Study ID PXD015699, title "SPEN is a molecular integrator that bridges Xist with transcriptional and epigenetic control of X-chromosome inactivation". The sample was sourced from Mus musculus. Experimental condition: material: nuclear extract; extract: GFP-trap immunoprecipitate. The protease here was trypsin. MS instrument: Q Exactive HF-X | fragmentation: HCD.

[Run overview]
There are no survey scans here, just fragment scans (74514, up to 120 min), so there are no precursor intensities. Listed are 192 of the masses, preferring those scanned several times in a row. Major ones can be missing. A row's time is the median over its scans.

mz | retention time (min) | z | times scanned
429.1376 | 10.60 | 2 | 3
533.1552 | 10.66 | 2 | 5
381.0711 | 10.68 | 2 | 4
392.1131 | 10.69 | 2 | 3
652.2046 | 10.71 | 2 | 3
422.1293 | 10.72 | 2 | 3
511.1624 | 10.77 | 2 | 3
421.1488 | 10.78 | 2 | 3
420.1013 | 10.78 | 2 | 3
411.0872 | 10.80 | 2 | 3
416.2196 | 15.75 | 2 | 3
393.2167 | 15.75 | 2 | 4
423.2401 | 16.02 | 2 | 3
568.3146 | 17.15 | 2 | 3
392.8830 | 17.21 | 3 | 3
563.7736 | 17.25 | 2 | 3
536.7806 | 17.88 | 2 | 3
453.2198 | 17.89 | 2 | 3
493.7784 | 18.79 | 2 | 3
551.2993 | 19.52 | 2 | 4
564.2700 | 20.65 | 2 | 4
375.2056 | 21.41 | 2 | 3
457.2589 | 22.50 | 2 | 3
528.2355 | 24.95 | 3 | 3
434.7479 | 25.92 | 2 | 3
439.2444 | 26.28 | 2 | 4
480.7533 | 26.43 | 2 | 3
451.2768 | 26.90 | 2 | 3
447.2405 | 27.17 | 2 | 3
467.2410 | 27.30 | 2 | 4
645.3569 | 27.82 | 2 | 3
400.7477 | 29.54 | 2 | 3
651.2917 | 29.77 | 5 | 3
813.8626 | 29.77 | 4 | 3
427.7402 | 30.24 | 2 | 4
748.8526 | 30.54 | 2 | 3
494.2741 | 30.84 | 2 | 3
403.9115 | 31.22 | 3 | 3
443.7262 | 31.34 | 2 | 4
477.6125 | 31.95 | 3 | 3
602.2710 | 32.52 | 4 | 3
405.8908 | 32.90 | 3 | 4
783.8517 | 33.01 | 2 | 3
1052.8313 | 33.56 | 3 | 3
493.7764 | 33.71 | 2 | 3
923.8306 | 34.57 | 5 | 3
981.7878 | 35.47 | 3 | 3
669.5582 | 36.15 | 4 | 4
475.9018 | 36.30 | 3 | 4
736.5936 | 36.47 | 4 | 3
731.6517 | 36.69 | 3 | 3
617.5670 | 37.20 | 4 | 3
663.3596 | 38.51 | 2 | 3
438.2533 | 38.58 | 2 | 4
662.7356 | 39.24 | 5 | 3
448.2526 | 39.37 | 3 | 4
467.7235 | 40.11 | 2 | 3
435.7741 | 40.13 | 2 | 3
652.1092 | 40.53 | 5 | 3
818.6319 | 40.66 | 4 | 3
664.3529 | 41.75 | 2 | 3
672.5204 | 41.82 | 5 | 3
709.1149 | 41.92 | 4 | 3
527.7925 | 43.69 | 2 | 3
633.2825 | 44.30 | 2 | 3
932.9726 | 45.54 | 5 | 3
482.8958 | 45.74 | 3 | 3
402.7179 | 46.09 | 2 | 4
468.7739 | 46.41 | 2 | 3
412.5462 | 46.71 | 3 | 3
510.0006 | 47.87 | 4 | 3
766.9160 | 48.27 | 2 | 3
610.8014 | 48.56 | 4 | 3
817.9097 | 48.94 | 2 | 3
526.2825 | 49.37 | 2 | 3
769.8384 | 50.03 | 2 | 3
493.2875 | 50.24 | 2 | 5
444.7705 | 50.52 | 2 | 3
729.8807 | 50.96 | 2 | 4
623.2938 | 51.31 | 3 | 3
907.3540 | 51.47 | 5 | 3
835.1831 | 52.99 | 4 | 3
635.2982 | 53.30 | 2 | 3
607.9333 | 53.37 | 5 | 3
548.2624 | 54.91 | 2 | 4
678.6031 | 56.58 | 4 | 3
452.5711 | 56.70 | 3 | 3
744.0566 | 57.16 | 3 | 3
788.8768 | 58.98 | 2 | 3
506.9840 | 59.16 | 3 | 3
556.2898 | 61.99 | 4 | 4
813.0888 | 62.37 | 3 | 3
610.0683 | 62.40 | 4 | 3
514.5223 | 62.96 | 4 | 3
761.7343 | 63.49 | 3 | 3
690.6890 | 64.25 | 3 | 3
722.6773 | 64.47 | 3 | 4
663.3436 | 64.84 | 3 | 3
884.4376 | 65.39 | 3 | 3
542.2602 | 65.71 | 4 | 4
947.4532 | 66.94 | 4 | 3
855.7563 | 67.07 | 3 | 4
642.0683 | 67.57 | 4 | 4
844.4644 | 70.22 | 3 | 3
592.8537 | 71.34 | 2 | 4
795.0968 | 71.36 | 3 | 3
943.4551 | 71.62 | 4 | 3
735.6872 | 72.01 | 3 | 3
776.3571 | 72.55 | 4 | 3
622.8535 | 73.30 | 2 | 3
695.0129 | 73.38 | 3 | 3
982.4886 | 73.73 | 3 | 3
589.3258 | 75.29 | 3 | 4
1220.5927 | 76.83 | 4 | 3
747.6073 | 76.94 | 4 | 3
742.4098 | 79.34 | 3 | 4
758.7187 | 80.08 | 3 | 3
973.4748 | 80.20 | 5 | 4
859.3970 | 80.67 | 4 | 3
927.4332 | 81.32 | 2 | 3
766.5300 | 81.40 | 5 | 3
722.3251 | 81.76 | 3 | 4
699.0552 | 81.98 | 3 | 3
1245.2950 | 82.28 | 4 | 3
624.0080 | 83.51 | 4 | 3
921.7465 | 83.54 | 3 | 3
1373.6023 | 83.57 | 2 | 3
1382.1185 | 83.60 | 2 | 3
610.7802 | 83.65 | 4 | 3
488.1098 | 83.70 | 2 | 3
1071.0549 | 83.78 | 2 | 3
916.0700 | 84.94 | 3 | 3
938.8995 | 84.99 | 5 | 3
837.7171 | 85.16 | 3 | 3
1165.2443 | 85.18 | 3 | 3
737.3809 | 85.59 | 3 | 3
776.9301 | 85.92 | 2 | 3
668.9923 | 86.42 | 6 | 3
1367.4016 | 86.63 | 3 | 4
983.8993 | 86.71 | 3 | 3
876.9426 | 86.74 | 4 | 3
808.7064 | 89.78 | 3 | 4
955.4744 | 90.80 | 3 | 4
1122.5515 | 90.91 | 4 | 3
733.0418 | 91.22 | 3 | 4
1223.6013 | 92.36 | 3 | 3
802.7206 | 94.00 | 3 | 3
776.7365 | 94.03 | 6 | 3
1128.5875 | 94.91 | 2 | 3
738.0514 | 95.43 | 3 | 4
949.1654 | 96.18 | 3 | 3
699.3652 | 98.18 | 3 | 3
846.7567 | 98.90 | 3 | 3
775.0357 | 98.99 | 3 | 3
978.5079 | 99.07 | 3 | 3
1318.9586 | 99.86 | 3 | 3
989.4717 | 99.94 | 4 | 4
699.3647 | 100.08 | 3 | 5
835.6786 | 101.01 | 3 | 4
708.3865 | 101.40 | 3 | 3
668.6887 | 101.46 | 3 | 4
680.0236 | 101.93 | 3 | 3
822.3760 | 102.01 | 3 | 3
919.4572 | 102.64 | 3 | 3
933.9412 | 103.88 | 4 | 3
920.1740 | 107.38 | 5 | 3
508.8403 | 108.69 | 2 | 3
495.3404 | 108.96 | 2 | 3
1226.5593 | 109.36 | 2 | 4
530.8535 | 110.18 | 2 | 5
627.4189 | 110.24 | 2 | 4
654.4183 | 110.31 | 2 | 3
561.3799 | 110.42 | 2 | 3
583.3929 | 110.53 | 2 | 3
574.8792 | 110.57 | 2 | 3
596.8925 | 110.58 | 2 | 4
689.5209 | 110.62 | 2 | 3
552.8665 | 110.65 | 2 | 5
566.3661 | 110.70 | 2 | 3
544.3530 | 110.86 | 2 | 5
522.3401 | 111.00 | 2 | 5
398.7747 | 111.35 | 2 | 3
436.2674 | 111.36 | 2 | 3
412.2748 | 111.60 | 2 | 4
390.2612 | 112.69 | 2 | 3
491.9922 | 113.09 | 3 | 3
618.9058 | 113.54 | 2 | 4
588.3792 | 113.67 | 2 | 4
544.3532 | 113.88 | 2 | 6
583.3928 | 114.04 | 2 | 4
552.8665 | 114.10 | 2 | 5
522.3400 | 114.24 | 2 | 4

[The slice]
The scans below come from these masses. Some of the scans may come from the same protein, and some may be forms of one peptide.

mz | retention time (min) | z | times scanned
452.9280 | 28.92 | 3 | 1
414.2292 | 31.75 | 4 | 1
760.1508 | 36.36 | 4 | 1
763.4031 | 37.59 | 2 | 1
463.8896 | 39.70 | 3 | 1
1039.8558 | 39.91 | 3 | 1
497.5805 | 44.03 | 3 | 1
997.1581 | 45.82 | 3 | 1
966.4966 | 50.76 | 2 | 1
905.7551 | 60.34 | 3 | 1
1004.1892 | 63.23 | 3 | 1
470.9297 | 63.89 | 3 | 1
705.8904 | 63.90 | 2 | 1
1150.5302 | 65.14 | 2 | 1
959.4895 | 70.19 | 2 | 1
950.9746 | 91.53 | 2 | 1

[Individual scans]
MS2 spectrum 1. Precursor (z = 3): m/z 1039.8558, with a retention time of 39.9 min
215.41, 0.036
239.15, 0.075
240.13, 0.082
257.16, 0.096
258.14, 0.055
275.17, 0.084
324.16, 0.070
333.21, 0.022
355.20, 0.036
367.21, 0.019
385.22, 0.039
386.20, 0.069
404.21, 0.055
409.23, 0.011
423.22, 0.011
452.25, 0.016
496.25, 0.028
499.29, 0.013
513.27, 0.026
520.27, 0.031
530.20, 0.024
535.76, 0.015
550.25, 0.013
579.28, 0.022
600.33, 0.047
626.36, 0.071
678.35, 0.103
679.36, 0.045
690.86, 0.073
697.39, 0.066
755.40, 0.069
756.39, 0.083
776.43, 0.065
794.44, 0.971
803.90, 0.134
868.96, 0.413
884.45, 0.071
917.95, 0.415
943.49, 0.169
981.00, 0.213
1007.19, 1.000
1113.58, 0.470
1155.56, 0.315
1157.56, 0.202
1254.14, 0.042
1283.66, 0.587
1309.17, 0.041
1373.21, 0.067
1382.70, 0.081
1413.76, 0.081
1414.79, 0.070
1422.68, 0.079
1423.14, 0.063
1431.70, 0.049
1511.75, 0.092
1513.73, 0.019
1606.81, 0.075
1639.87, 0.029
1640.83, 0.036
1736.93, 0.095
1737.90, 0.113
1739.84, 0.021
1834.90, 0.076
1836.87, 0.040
Peak labels: [(275.17, "y2 +QK"), (404.21, "y3 +E"), (600.33, "y5 +PV"), (697.39, "y6 +P"), (794.44, "y7 +P"), (1157.56, "y10 +PVS(+79.97)"), (579.28, "y10++"), (1511.75, "y13 +PEK"), (756.39, "y13++"), (1834.90, "y16 +PPE"), (917.95, "y16++"), (257.16, "b2 +KQ"), (385.22, "b3 +Q"), (513.27, "b4 +Q"), (626.36, "b5 +L"), (755.40, "b6 +E"), (884.45, "b7 +E"), (1155.56, "b10 +EAA"), (1283.66, "b11 +K"), (690.86, "b12++ +P"), (1606.81, "b14 +PE"), (803.90, "b14++"), (981.00, "b17++ +PEK"), (258.14, "y2-NH3"), (386.20, "y3-H2O"), (776.43, "y7-H2O"), (1413.76, "y13-H3PO4"), (1639.87, "y15-H3PO4"), (1736.93, "y16-H3PO4"), (868.96, "y16-H3PO4++"), (1254.14, "y23-H3PO4++"), (1422.68, "y25-NH3++"), (239.15, "b2-H2O"), (240.13, "b2-NH3"), (367.21, "b3-H2O"), (496.25, "b4-NH3"), (1113.58, "b20-H3PO4++"), (1373.21, "b25-H3PO4++"), (1007.19, "prec-H3PO4+++"), (324.16, "int(PPE)"), (355.20, "int(PEK)"), (423.22, "int(PPVE)"), (452.25, "int(KPPE)"), (520.27, "int(PPPVE)"), (550.25, "int(PPEPE)"), (678.35, "int(PPEPEK)")]
Proposed peptides: {"KQQQLEEEAAKPPEPEKPVS(+79.97)PPPVEQK": 0.98}

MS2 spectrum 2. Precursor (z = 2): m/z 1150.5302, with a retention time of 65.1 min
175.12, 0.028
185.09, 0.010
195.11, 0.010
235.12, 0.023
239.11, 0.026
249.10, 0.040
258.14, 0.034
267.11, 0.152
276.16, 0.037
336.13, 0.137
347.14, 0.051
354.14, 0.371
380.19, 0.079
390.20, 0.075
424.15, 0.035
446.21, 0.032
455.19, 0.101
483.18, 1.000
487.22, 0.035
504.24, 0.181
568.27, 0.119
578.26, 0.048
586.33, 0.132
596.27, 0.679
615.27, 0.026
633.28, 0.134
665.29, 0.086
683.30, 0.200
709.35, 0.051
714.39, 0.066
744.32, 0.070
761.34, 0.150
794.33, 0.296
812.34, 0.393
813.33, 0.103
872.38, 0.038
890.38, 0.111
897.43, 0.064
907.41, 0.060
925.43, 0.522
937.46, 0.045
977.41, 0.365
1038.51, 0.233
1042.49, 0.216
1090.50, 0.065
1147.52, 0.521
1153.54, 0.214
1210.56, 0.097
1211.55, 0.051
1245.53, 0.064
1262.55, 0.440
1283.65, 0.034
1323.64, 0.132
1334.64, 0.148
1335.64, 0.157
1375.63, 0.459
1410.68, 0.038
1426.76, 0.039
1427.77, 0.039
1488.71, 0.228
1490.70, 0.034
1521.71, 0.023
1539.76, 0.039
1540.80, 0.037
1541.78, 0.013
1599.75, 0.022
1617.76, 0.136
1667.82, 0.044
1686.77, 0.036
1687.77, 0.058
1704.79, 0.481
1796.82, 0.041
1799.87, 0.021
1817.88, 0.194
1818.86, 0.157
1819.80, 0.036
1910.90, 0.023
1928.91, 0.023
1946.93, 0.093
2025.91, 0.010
Peak labels: [(276.16, "y2 +EK"), (390.20, "y3 +N"), (504.24, "y4 +N"), (633.28, "y5 +E"), (761.34, "y6 +Q"), (890.38, "y7 +E"), (977.41, "y8 +S"), (1090.50, "y9 +L"), (1147.52, "y10 +G"), (1262.55, "y11 +D"), (1375.63, "y12 +I"), (1488.71, "y13 +I"), (1617.76, "y14 +E"), (1704.79, "y15 +S"), (1817.88, "y16 +I"), (1946.93, "y17 +E"), (1042.49, "y18++ +H"), (354.14, "b3 +SEH"), (483.18, "b4 +E"), (596.27, "b5 +I"), (683.30, "b6 +S"), (812.34, "b7 +E"), (925.43, "b8 +I"), (1038.51, "b9 +I"), (1153.54, "b10 +D"), (1210.56, "b11 +G"), (1323.64, "b12 +L"), (1410.68, "b13 +S"), (1796.82, "b16 +EQE"), (258.14, "y2-H2O"), (487.22, "y4-NH3"), (615.27, "y5-H2O"), (744.32, "y6-NH3"), (872.38, "y7-H2O"), (1245.53, "y11-NH3"), (1599.75, "y14-H2O"), (1686.77, "y15-H2O"), (1687.77, "y15-NH3"), (1799.87, "y16-H2O"), (1928.91, "y17-H2O"), (336.13, "b3-H2O"), (578.26, "b5-H2O"), (665.29, "b6-H2O"), (794.33, "b7-H2O"), (907.41, "b8-H2O"), (568.27, "b10-H2O++"), (1521.71, "b14-H2O"), (455.19, "a4"), (897.43, "a8"), (239.11, "int(EH-CO)"), (249.10, "int(EH-H2O)"), (267.11, "int(EH)"), (380.19, "int(HEI)")]
Proposed peptides: {"SEHEISEIIDGLSEQENNEK": 0.99}

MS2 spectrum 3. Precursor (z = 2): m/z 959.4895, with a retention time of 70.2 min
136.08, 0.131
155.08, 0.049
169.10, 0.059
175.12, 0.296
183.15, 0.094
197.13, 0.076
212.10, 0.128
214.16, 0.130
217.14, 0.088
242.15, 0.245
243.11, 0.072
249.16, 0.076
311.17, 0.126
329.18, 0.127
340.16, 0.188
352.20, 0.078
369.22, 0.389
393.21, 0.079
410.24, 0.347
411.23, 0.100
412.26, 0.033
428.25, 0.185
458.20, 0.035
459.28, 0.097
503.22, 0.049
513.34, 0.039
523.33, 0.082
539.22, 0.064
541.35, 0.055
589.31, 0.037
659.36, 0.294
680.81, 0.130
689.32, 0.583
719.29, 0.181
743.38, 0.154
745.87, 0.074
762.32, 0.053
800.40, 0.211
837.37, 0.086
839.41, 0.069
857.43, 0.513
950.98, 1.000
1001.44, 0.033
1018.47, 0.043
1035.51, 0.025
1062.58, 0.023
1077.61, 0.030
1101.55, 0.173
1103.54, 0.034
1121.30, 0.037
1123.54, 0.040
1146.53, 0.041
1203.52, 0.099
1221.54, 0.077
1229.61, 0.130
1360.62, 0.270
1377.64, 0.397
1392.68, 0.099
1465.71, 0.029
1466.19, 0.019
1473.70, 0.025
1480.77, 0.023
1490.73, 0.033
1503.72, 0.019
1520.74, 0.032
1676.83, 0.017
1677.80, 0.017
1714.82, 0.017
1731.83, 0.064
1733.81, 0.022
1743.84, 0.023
Peak labels: [(175.12, "y1 +R"), (459.28, "y3 +QR"), (659.36, "y5 +AE"), (1377.64, "y11"), (689.32, "y11++"), (1490.73, "y12 +I"), (745.87, "y12++"), (1676.83, "y14 +SV"), (242.15, "b2 +QL"), (329.18, "b3 +S"), (428.25, "b4 +V"), (1743.84, "b15"), (1360.62, "y11-NH3"), (680.81, "y11-NH3++"), (1473.70, "y12-NH3"), (311.17, "b3-H2O"), (410.24, "b4-H2O"), (523.33, "b5-H2O"), (214.16, "a2"), (950.98, "prec-NH3++"), (719.29, "int(PPMMFD)")]
Proposed peptides: {"QLSVIPPMMFDAEQRR": 0.90}
Apparently also in the isolation window: MIQNQNAAFQPNQYQMLGGPGGYPPR, 3+, precursor 959.79. Ions: y3 369.22, y5 589.31, y7 743.38, y9 857.43, b9 1018.47, y11 1101.55, b10 1146.53, y12 1229.61, y13 1392.68, y14 1520.74, y16 1731.83

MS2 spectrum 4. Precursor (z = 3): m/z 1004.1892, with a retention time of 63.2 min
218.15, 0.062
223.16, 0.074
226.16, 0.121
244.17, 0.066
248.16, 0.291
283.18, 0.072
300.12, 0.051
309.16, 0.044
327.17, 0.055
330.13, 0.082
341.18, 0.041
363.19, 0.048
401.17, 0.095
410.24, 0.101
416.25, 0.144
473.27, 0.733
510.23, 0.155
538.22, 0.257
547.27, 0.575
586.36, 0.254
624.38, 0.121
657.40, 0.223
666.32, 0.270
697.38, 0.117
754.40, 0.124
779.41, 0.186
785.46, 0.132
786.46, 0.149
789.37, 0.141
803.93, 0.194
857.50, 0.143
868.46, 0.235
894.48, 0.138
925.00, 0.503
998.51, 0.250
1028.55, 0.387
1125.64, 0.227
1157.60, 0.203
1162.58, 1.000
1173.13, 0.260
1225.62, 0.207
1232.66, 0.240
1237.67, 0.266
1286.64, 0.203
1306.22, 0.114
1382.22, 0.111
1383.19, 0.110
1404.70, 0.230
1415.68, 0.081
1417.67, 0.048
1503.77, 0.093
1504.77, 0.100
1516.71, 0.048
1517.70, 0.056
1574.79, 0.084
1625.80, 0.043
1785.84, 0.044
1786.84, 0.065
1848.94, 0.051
Peak labels: [(248.16, "y2 +TK"), (363.19, "y3 +D"), (547.27, "y5 +PS"), (789.37, "y7 +NQ"), (1162.58, "y10 +PLY"), (1404.70, "y12 +EL"), (1503.77, "y13 +V"), (1173.13, "y21++"), (894.48, "y24+++ +AHK"), (330.13, "b3 +AEE"), (401.17, "b4 +A"), (538.22, "b5 +H"), (666.32, "b6 +K"), (779.41, "b7 +I"), (1225.62, "b11"), (754.40, "b14++ +GPK"), (803.93, "b15++ +V"), (868.46, "b16++ +E"), (925.00, "b17++ +L"), (1232.66, "b22++"), (510.23, "a5"), (998.51, "prec-NH3+++"), (226.16, "int(PK)"), (283.18, "int(GPK)"), (300.12, "int(PSD)"), (1504.77, "y13 isotope")]
Proposed peptides: {"AEEAHKIFEGLGPKVELPLYNQPSDTK": 0.99}

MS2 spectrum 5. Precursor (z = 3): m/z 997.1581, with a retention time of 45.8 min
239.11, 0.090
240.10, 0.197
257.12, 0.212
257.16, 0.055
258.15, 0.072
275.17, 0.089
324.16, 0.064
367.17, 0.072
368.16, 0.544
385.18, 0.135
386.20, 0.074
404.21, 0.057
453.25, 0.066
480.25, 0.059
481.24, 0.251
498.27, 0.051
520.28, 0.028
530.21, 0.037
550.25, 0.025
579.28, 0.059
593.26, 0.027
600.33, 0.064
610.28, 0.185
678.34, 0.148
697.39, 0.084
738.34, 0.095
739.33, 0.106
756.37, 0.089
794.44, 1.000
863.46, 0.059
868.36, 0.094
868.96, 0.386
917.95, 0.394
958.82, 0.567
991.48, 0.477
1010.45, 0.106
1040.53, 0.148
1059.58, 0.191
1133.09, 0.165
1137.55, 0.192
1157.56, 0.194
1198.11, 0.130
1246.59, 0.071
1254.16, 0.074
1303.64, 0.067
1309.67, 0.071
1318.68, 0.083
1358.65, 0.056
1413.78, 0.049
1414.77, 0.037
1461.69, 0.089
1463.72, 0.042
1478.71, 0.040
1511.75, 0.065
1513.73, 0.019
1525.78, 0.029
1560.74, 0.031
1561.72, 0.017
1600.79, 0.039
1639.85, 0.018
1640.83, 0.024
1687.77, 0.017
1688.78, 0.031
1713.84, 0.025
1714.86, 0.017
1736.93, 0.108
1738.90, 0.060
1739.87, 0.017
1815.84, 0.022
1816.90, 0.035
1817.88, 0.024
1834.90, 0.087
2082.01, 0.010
Compared with scan 1, this peptide measures about 128.09 Da lighter. Recurring here: that scan's y6, y7, y10, y10++, y13, y13++, y16 and y16++. Moved by the same mass: scan 1's b3 to 257.12 (b2 here), b4 to 385.18 (b3 here), b5 to 498.27 (b4 here), b14 to 1478.71 (b13 here).
Peak labels: [(275.17, "y2 +QK"), (404.21, "y3 +E"), (600.33, "y5 +PV"), (697.39, "y6 +P"), (794.44, "y7 +P"), (1157.56, "y10 +PVS(+79.97)"), (579.28, "y10++"), (1511.75, "y13 +PEK"), (756.37, "y13++"), (1834.90, "y16 +PPE"), (917.95, "y16++"), (1246.59, "y22++"), (257.12, "b2 +QQ"), (385.18, "b3 +Q"), (498.27, "b4 +L"), (1478.71, "b13"), (257.16, "y2-H2O"), (258.15, "y2-NH3"), (386.20, "y3-H2O"), (863.46, "y8-H3PO4"), (1059.58, "y10-H3PO4"), (1413.78, "y13-H3PO4"), (1639.85, "y15-H3PO4"), (1736.93, "y16-H3PO4"), (1816.90, "y16-H2O"), (1817.88, "y16-NH3"), (868.96, "y16-H3PO4++"), (1133.09, "y21-H3PO4++"), (1254.16, "y23-H3PO4++"), (1358.65, "y24-NH3++"), (239.11, "b2-H2O"), (240.10, "b2-NH3"), (367.17, "b3-H2O"), (368.16, "b3-NH3"), (480.25, "b4-H2O"), (481.24, "b4-NH3"), (610.28, "b5-NH3"), (738.34, "b6-H2O"), (739.33, "b6-NH3"), (868.36, "b7-NH3"), (1010.45, "b9-NH3"), (1137.55, "b10-H2O"), (1461.69, "b13-NH3"), (1687.77, "b15-NH3"), (991.48, "prec-NH3+++"), (324.16, "int(PPE)"), (520.28, "int(PPPVE)"), (550.25, "int(PPEPE)"), (678.34, "int(PPEPEK)"), (1688.78, "b15-NH3 isotope")]
Proposed peptides: {"QQQLEEEAAKPPEPEKPVS(+79.97)PPPVEQK": 0.98}

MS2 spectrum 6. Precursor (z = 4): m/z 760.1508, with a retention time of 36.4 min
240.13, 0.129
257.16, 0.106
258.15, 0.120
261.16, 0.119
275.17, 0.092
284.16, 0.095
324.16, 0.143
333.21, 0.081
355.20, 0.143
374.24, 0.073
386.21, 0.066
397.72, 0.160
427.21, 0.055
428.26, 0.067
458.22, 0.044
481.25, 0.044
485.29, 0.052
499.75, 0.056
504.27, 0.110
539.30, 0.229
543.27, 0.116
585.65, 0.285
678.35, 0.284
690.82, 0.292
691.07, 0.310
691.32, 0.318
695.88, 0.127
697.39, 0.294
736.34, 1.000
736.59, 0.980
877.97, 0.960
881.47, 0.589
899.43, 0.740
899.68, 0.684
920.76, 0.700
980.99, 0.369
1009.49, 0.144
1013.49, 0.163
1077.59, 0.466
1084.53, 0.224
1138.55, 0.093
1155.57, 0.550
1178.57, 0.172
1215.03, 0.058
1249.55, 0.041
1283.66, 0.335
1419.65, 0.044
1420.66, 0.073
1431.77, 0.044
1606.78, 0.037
Compared with scan 1, the neutral mass is about 79.97 Da lighter. Recurring here: scan 1's b2, b10, b11, b17++, y2 and y6. Moved by the same mass, divided by the ion's charge: scan 1's y10 to 1077.59, y10++ to 539.30, y13 to 1431.77, y16++ to 877.97.
Peak labels: [(275.17, "y2 +QK"), (697.39, "y6"), (397.72, "y7++ +P"), (881.47, "y8 +S"), (1077.59, "y10 +PV"), (539.30, "y10++"), (1431.77, "y13 +PEK"), (877.97, "y16++ +PPE"), (585.65, "y16+++"), (257.16, "b2 +KQ"), (1013.49, "b8"), (1084.53, "b9 +A"), (1155.57, "b10 +A"), (1283.66, "b11 +K"), (980.99, "b17++"), (258.15, "y2-NH3"), (386.21, "y3-H2O"), (240.13, "b2-NH3"), (1138.55, "b10-NH3"), (284.16, "int(PVS)"), (324.16, "int(PPE)"), (355.20, "int(PEK)"), (678.35, "int(PPEPEK)")]
Proposed peptides: {"KQQQLEEEAAKPPEPEKPVSPPPVEQK": 0.90}

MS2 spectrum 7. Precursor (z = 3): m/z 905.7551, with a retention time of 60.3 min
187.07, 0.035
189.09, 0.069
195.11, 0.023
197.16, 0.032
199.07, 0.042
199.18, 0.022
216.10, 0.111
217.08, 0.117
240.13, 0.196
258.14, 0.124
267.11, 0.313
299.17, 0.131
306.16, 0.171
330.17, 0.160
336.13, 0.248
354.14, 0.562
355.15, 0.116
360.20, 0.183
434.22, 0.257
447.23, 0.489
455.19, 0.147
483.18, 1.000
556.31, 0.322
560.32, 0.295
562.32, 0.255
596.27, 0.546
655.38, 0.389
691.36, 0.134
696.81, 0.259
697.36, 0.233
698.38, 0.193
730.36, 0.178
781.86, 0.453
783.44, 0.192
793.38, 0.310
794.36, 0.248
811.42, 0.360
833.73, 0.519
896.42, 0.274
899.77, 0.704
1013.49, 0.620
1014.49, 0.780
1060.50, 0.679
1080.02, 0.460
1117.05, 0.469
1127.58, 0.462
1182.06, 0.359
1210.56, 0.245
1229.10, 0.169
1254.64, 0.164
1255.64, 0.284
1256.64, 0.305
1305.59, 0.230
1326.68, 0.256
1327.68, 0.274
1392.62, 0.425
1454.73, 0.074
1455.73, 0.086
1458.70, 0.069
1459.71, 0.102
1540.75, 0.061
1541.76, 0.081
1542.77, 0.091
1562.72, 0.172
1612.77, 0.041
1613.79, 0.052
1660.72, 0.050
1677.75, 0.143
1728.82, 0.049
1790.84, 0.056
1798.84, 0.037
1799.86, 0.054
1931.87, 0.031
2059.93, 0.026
Against scan 2, this peptide measures about 415.20 Da heavier. The peaks in common include that scan's b3, b4, b5 and b11. Moved by the same mass: that scan's y2 to 691.36 (y5 here), y7 to 1305.59 (y10 here), y8 to 1392.62 (y11 here), y10 to 1562.72 (y13 here), y11 to 1677.75 (y14 here).
Peak labels: [(306.16, "y2 +MR"), (434.22, "y3 +Q"), (562.32, "y4 +K"), (691.36, "y5 +E"), (1305.59, "y10"), (1392.62, "y11 +S"), (696.81, "y11++"), (1562.72, "y13 +GL"), (781.86, "y13++"), (1677.75, "y14 +D"), (1790.84, "y15 +I"), (1060.50, "y18++ +SEI"), (1117.05, "y19++ +I"), (833.73, "y21+++ +HE"), (217.08, "b2 +SE"), (354.14, "b3 +H"), (483.18, "b4 +E"), (596.27, "b5 +I"), (1210.56, "b11"), (1660.72, "y14-NH3"), (199.07, "b2-H2O"), (336.13, "b3-H2O"), (189.09, "a2"), (455.19, "a4"), (330.17, "int(EIS)")]
Proposed peptides: {"SEHEISEIIDGLSEQENNEKQMR": 0.99}
Apparently also in the isolation window: KENALVQMADASQAQLAMNHLSGQR, 3+, precursor 904.45. Ions: b2 258.14, y3 360.20, y4 447.23, b5 556.31, y5 560.32, b6 655.38, b7 783.44, y7 811.42, y9 1013.49, y11 1254.64

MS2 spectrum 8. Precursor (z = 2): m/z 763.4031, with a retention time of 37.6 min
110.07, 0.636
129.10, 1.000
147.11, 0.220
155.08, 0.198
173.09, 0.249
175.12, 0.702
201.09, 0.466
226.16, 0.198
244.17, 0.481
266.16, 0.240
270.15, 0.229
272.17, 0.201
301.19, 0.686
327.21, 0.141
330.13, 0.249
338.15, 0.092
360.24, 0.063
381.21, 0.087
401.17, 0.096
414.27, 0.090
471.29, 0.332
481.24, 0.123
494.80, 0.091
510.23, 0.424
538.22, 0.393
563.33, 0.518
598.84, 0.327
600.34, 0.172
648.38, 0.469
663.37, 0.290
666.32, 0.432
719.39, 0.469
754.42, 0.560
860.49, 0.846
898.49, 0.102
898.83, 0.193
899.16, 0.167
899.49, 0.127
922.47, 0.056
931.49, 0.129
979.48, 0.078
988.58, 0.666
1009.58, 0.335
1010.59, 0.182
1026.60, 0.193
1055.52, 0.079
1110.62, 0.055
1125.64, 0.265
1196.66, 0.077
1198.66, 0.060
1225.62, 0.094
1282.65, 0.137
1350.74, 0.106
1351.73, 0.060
Against scan 4, this peptide measures about 1484.75 Da lighter. The peaks in common include that scan's b3, b4, b5, b6 and b11.
Peak labels: [(147.11, "y1 +K"), (244.17, "y2 +P"), (301.19, "y3 +G"), (414.27, "y4 +L"), (471.29, "y5 +G"), (600.34, "y6 +E"), (860.49, "y8 +IF"), (988.58, "y9 +K"), (494.80, "y9++"), (1125.64, "y10 +H"), (563.33, "y10++"), (598.84, "y11++ +A"), (663.37, "y12++ +E"), (201.09, "b2 +AE"), (330.13, "b3 +E"), (401.17, "b4 +A"), (538.22, "b5 +H"), (666.32, "b6 +K"), (1055.52, "b9 +IFE"), (1225.62, "b11 +GL"), (1282.65, "b12 +G"), (129.10, "y1-H2O"), (226.16, "y2-H2O"), (173.09, "a2"), (510.23, "a5"), (155.08, "int(GP)"), (266.16, "int(HK)"), (338.15, "int(EAH)"), (110.07, "Imm-H")]
Proposed peptides: {"AEEAHKIFEGLGPK": 0.99}

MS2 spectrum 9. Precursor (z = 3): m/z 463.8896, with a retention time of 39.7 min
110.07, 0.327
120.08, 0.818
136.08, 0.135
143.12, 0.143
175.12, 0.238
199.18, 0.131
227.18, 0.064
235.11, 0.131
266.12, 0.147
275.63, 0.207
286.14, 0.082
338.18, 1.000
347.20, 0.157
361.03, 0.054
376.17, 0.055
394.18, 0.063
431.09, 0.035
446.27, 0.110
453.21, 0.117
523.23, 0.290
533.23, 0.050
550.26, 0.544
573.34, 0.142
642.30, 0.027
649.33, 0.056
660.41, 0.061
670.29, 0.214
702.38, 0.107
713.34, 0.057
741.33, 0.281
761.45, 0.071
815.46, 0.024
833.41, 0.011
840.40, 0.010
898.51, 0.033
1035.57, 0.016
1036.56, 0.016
Peak labels: [(175.12, "y1 +R"), (338.18, "y2 +Y"), (453.21, "y3 +D"), (550.26, "y4 +P"), (275.63, "y4++"), (649.33, "y5 +V"), (266.12, "b2 +HQ"), (394.18, "b3 +Q"), (523.23, "b4 +E"), (670.29, "b5 +F"), (741.33, "b6 +A"), (840.40, "b7 +V"), (533.23, "y4-NH3"), (376.17, "b3-H2O"), (642.30, "a5"), (713.34, "a6"), (110.07, "Imm-H"), (120.08, "Imm-F"), (136.08, "Imm-Y")]
Proposed peptides: {"HQQEFAVPDYR": 0.99}
Apparently also in the isolation window: VADFGSATFDHEHHTTIVATR, 5+, precursor 463.23. Ions: b3 286.14, y3 347.20, y4 446.27, y6 660.41, y7 761.45, y8 898.51, y9 1035.57

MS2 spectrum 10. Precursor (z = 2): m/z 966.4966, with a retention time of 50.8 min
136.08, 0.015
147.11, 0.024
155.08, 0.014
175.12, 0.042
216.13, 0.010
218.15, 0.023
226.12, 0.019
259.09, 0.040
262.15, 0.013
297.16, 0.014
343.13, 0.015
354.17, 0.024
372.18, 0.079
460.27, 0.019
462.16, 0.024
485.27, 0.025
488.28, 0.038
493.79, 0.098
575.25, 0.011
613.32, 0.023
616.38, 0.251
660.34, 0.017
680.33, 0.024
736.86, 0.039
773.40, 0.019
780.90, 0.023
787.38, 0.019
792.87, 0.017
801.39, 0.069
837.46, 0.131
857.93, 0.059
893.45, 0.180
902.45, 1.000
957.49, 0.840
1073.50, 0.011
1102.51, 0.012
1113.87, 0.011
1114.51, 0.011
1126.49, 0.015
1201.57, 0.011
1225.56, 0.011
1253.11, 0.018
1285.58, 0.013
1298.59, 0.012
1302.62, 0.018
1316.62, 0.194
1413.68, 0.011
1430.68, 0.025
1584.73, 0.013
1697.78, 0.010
Peak labels: [(147.11, "y1 +K"), (218.15, "y2 +A"), (460.27, "y4 +EI"), (616.38, "y5 +R"), (493.79, "y8++ +RVD"), (660.34, "y11++ +SMD"), (780.90, "y13++ +IQ"), (837.46, "y14++ +L"), (259.09, "b2 +EE"), (372.18, "b3 +L"), (613.32, "b5 +IQ"), (1102.51, "b9"), (1316.62, "b11 +VD"), (736.86, "b12++ +R"), (801.39, "b13++ +E"), (857.93, "b14++ +I"), (893.45, "b15++ +A"), (354.17, "b3-H2O"), (1298.59, "b11-H2O"), (1584.73, "b13-NH3"), (792.87, "b13-NH3++"), (957.49, "prec-H2O++"), (462.16, "int(QSMD)")]
Proposed peptides: {"EELIQSMDRVDREIAK": 0.99}

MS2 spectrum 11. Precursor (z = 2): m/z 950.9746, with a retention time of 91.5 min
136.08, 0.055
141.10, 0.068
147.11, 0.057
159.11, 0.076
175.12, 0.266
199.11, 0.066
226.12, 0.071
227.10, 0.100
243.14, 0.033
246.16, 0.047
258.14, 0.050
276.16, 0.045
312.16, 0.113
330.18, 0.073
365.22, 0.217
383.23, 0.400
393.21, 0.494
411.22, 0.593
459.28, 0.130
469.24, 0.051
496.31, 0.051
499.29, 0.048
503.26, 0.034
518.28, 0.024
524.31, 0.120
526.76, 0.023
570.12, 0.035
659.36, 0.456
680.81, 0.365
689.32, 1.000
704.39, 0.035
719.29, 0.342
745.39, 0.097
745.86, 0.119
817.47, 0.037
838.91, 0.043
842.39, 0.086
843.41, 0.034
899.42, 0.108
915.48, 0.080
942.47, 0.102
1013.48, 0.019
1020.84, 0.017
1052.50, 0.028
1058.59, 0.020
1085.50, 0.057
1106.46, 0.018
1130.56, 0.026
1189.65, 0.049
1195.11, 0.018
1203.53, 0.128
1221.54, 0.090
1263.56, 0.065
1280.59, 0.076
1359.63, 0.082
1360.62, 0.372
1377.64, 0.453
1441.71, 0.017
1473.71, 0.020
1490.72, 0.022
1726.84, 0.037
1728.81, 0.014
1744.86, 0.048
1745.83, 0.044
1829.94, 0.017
Compared with scan 3, the neutral mass is about 17.03 Da lighter. Recurring here: scan 3's y1, y3, y5, y11, y11++, y12 and y12++. Shifted by that mass: scan 3's b3 to 312.16, b4 to 411.22, b15 to 1726.84.
Peak labels: [(175.12, "y1 +R"), (459.28, "y3 +QR"), (659.36, "y5 +AE"), (1052.50, "y8 +MFD"), (526.76, "y8++"), (1280.59, "y10 +PM"), (1377.64, "y11 +P"), (689.32, "y11++"), (1490.72, "y12 +I"), (745.86, "y12++"), (838.91, "y14++ +SV"), (312.16, "b3 +(-17.03)-QLS"), (411.22, "b4 +V"), (524.31, "b5 +I"), (1726.84, "b15"), (1263.56, "y10-NH3"), (1359.63, "y11-H2O"), (1360.62, "y11-NH3"), (680.81, "y11-NH3++"), (1473.71, "y12-NH3"), (393.21, "b4-H2O"), (383.23, "a4"), (496.31, "a5"), (942.47, "prec-NH3++"), (719.29, "int(PPMMFD)")]
Proposed peptides: {"(-17.03)-QLSVIPPMMFDAEQRR": 0.99}

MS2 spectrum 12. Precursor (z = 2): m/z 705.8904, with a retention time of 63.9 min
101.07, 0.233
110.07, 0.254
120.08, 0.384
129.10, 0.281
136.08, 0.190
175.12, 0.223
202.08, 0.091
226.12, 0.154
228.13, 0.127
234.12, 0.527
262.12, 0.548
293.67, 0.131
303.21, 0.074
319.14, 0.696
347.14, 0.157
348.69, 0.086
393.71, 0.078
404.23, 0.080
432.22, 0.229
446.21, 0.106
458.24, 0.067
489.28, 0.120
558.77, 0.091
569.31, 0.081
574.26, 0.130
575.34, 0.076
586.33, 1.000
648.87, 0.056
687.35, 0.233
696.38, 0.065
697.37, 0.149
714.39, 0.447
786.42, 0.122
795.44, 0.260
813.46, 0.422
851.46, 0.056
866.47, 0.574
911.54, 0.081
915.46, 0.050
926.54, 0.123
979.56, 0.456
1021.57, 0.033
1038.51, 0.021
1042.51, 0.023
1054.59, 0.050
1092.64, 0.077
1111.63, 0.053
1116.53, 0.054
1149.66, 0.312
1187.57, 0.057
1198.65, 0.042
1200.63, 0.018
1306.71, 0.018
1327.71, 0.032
Peak labels: [(303.21, "y2 +RK"), (795.44, "y6"), (866.47, "y7 +A"), (979.56, "y8 +I"), (1092.64, "y9 +L"), (1149.66, "y10 +G"), (648.87, "y11++ +F"), (262.12, "b2 +NF"), (319.14, "b3 +G"), (129.10, "y1-H2O"), (234.12, "a2"), (697.37, "prec-NH3++"), (120.08, "Imm-F"), (136.08, "Imm-Y")]
Proposed peptides: {"NFGLIASYLERK": 0.99}

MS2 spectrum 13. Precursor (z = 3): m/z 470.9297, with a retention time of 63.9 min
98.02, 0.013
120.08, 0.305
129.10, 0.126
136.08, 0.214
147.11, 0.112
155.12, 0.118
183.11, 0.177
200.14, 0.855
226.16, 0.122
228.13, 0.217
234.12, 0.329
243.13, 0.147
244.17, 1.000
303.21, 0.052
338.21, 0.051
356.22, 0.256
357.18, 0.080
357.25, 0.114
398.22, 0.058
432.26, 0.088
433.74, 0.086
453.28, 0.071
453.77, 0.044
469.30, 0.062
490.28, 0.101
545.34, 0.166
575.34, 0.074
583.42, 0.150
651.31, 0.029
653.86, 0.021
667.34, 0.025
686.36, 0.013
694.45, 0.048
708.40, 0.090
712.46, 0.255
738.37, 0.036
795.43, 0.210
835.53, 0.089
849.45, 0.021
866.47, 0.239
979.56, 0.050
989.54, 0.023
The same neutral mass as scan 12, in a different charge state and at about the same time. The peaks in common include that scan's y2, y6, y7 and y8.
Peak labels: [(147.11, "y1 +K"), (303.21, "y2 +R"), (432.26, "y3 +E"), (545.34, "y4 +L"), (708.40, "y5 +Y"), (795.43, "y6 +S"), (398.22, "y6++"), (866.47, "y7 +A"), (433.74, "y7++"), (979.56, "y8 +I"), (490.28, "y8++"), (575.34, "y10++ +GL"), (129.10, "y1-H2O"), (849.45, "y7-NH3"), (686.36, "b7-NH3"), (234.12, "a2"), (120.08, "Imm-F"), (136.08, "Imm-Y")]
Proposed peptides: {"NFGLIASYLERK": 0.99}

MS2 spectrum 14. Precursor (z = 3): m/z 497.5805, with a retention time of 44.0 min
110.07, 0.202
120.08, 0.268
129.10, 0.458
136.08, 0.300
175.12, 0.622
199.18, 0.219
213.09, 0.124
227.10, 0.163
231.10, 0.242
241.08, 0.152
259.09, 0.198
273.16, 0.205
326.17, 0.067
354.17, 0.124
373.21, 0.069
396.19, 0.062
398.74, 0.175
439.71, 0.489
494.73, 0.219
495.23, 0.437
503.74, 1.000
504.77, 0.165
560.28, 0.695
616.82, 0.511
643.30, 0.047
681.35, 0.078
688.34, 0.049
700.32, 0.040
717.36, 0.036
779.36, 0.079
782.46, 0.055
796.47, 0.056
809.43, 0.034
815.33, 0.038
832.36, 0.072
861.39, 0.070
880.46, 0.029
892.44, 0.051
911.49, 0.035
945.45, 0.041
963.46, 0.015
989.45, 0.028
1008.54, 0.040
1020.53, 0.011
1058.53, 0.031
Compared with scan 10, the neutral mass is about 441.26 Da lighter. Recurring here: scan 10's b2. Moved by the same mass, divided by the ion's charge: that scan's y5 to 175.12 (y1 here), y8++ to 273.16 (y4++ here), y11++ to 439.71 (y7++ here), y13++ to 560.28 (y9++ here), y14++ to 616.82 (y10++ here).
Peak labels: [(175.12, "y1 +R"), (273.16, "y4++ +RVD"), (396.19, "y6++ +MD"), (439.71, "y7++ +S"), (503.74, "y8++ +Q"), (560.28, "y9++ +I"), (616.82, "y10++ +L"), (681.35, "y11++ +E"), (259.09, "b2 +EE"), (861.39, "y7-NH3"), (989.45, "y8-NH3"), (494.73, "y8-H2O++"), (495.23, "y8-NH3++"), (241.08, "b2-H2O"), (354.17, "b3-H2O"), (231.10, "a2")]
Proposed peptides: {"EELIQSMDRVDR": 0.99}

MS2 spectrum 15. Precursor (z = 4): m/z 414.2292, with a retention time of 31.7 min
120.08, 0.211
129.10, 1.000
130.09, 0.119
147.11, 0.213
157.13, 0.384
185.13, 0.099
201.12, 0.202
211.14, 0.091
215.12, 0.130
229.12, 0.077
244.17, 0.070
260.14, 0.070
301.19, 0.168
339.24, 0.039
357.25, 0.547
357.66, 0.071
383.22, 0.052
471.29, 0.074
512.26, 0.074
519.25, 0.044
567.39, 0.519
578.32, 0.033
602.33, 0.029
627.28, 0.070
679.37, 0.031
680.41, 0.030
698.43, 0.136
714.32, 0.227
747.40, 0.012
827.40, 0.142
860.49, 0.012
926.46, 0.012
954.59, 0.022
Compared with scan 8, the neutral mass is about 128.10 Da heavier. The peaks in common include that scan's y1, y2, y3, y5 and y8.
Peak labels: [(147.11, "y1 +K"), (244.17, "y2 +P"), (301.19, "y3 +G"), (471.29, "y5 +GL"), (747.40, "y7 +FE"), (860.49, "y8 +I"), (129.10, "y1-H2O"), (130.09, "y1-NH3"), (120.08, "Imm-F")]
Proposed peptides: {"KAEEAHKIFEGLGPK": 0.90}
Apparently also in the isolation window: KMPLPLK, 2+, precursor 413.76. Ions: b2 260.14, y3 357.25, y5 567.39, b6 680.41, y6 698.43

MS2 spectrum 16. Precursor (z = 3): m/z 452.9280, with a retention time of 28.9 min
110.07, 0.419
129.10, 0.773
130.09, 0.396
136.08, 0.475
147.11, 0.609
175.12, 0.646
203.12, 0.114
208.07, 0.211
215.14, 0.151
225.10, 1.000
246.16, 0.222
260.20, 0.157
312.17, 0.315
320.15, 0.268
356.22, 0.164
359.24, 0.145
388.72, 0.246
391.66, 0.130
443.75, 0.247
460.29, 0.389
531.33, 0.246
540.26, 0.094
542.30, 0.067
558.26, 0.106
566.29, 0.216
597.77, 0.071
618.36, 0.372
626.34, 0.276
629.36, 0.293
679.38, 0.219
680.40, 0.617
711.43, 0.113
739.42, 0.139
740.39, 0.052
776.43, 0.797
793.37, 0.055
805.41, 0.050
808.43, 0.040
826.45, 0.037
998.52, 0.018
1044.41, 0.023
Peak labels: [(175.12, "y1 +R"), (246.16, "y2 +A"), (359.24, "y3 +I"), (460.29, "y4 +T"), (531.33, "y5 +A"), (618.36, "y6 +S"), (629.36, "y13++"), (626.34, "b7"), (739.42, "b8 +L"), (826.45, "b9 +S"), (129.10, "a2"), (711.43, "a8")]
Proposed peptides: {"VGQRGAGLSATIAR": 0.99}

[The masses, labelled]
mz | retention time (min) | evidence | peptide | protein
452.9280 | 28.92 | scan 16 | VGQRGAGLSATIAR | Ncor1
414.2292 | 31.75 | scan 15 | KAEEAHKIFEGLGPK | Ncor1
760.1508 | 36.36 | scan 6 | KQQQLEEEAAKPPEPEKPVSPPPVEQK | Ncor1
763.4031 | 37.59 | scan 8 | AEEAHKIFEGLGPK | Ncor1
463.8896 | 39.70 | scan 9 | HQQEFAVPDYR | Ncor1
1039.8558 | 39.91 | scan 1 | KQQQLEEEAAKPPEPEKPVS(+79.97)PPPVEQK | Ncor1
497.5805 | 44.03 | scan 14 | EELIQSMDRVDR | Ncor1
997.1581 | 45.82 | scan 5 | QQQLEEEAAKPPEPEKPVS(+79.97)PPPVEQK | Ncor1
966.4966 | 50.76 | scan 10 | EELIQSMDRVDREIAK | Ncor1
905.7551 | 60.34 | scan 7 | SEHEISEIIDGLSEQENNEKQMR | Ncor1
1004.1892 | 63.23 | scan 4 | AEEAHKIFEGLGPKVELPLYNQPSDTK | Ncor1
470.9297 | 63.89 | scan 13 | NFGLIASYLERK | Ncor1
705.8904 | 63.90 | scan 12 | NFGLIASYLERK | Ncor1
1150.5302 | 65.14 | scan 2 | SEHEISEIIDGLSEQENNEK | Ncor1
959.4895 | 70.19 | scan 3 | QLSVIPPMMFDAEQRR | Ncor1
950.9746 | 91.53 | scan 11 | (-17.03)-QLSVIPPMMFDAEQRR | Ncor1

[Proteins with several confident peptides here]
- Scans 1, 2, 3, 4, 5, 6, 7, 8, 9, 10, 11, 12, 13, 14, 15 and 16: 13 peptides of Nuclear receptor corepressor 1 (Ncor1, Q60974). These scans cover residues 34-44, 179-194, 205-231, 246-273, 362-414 and 458-469 of its 2453 residues.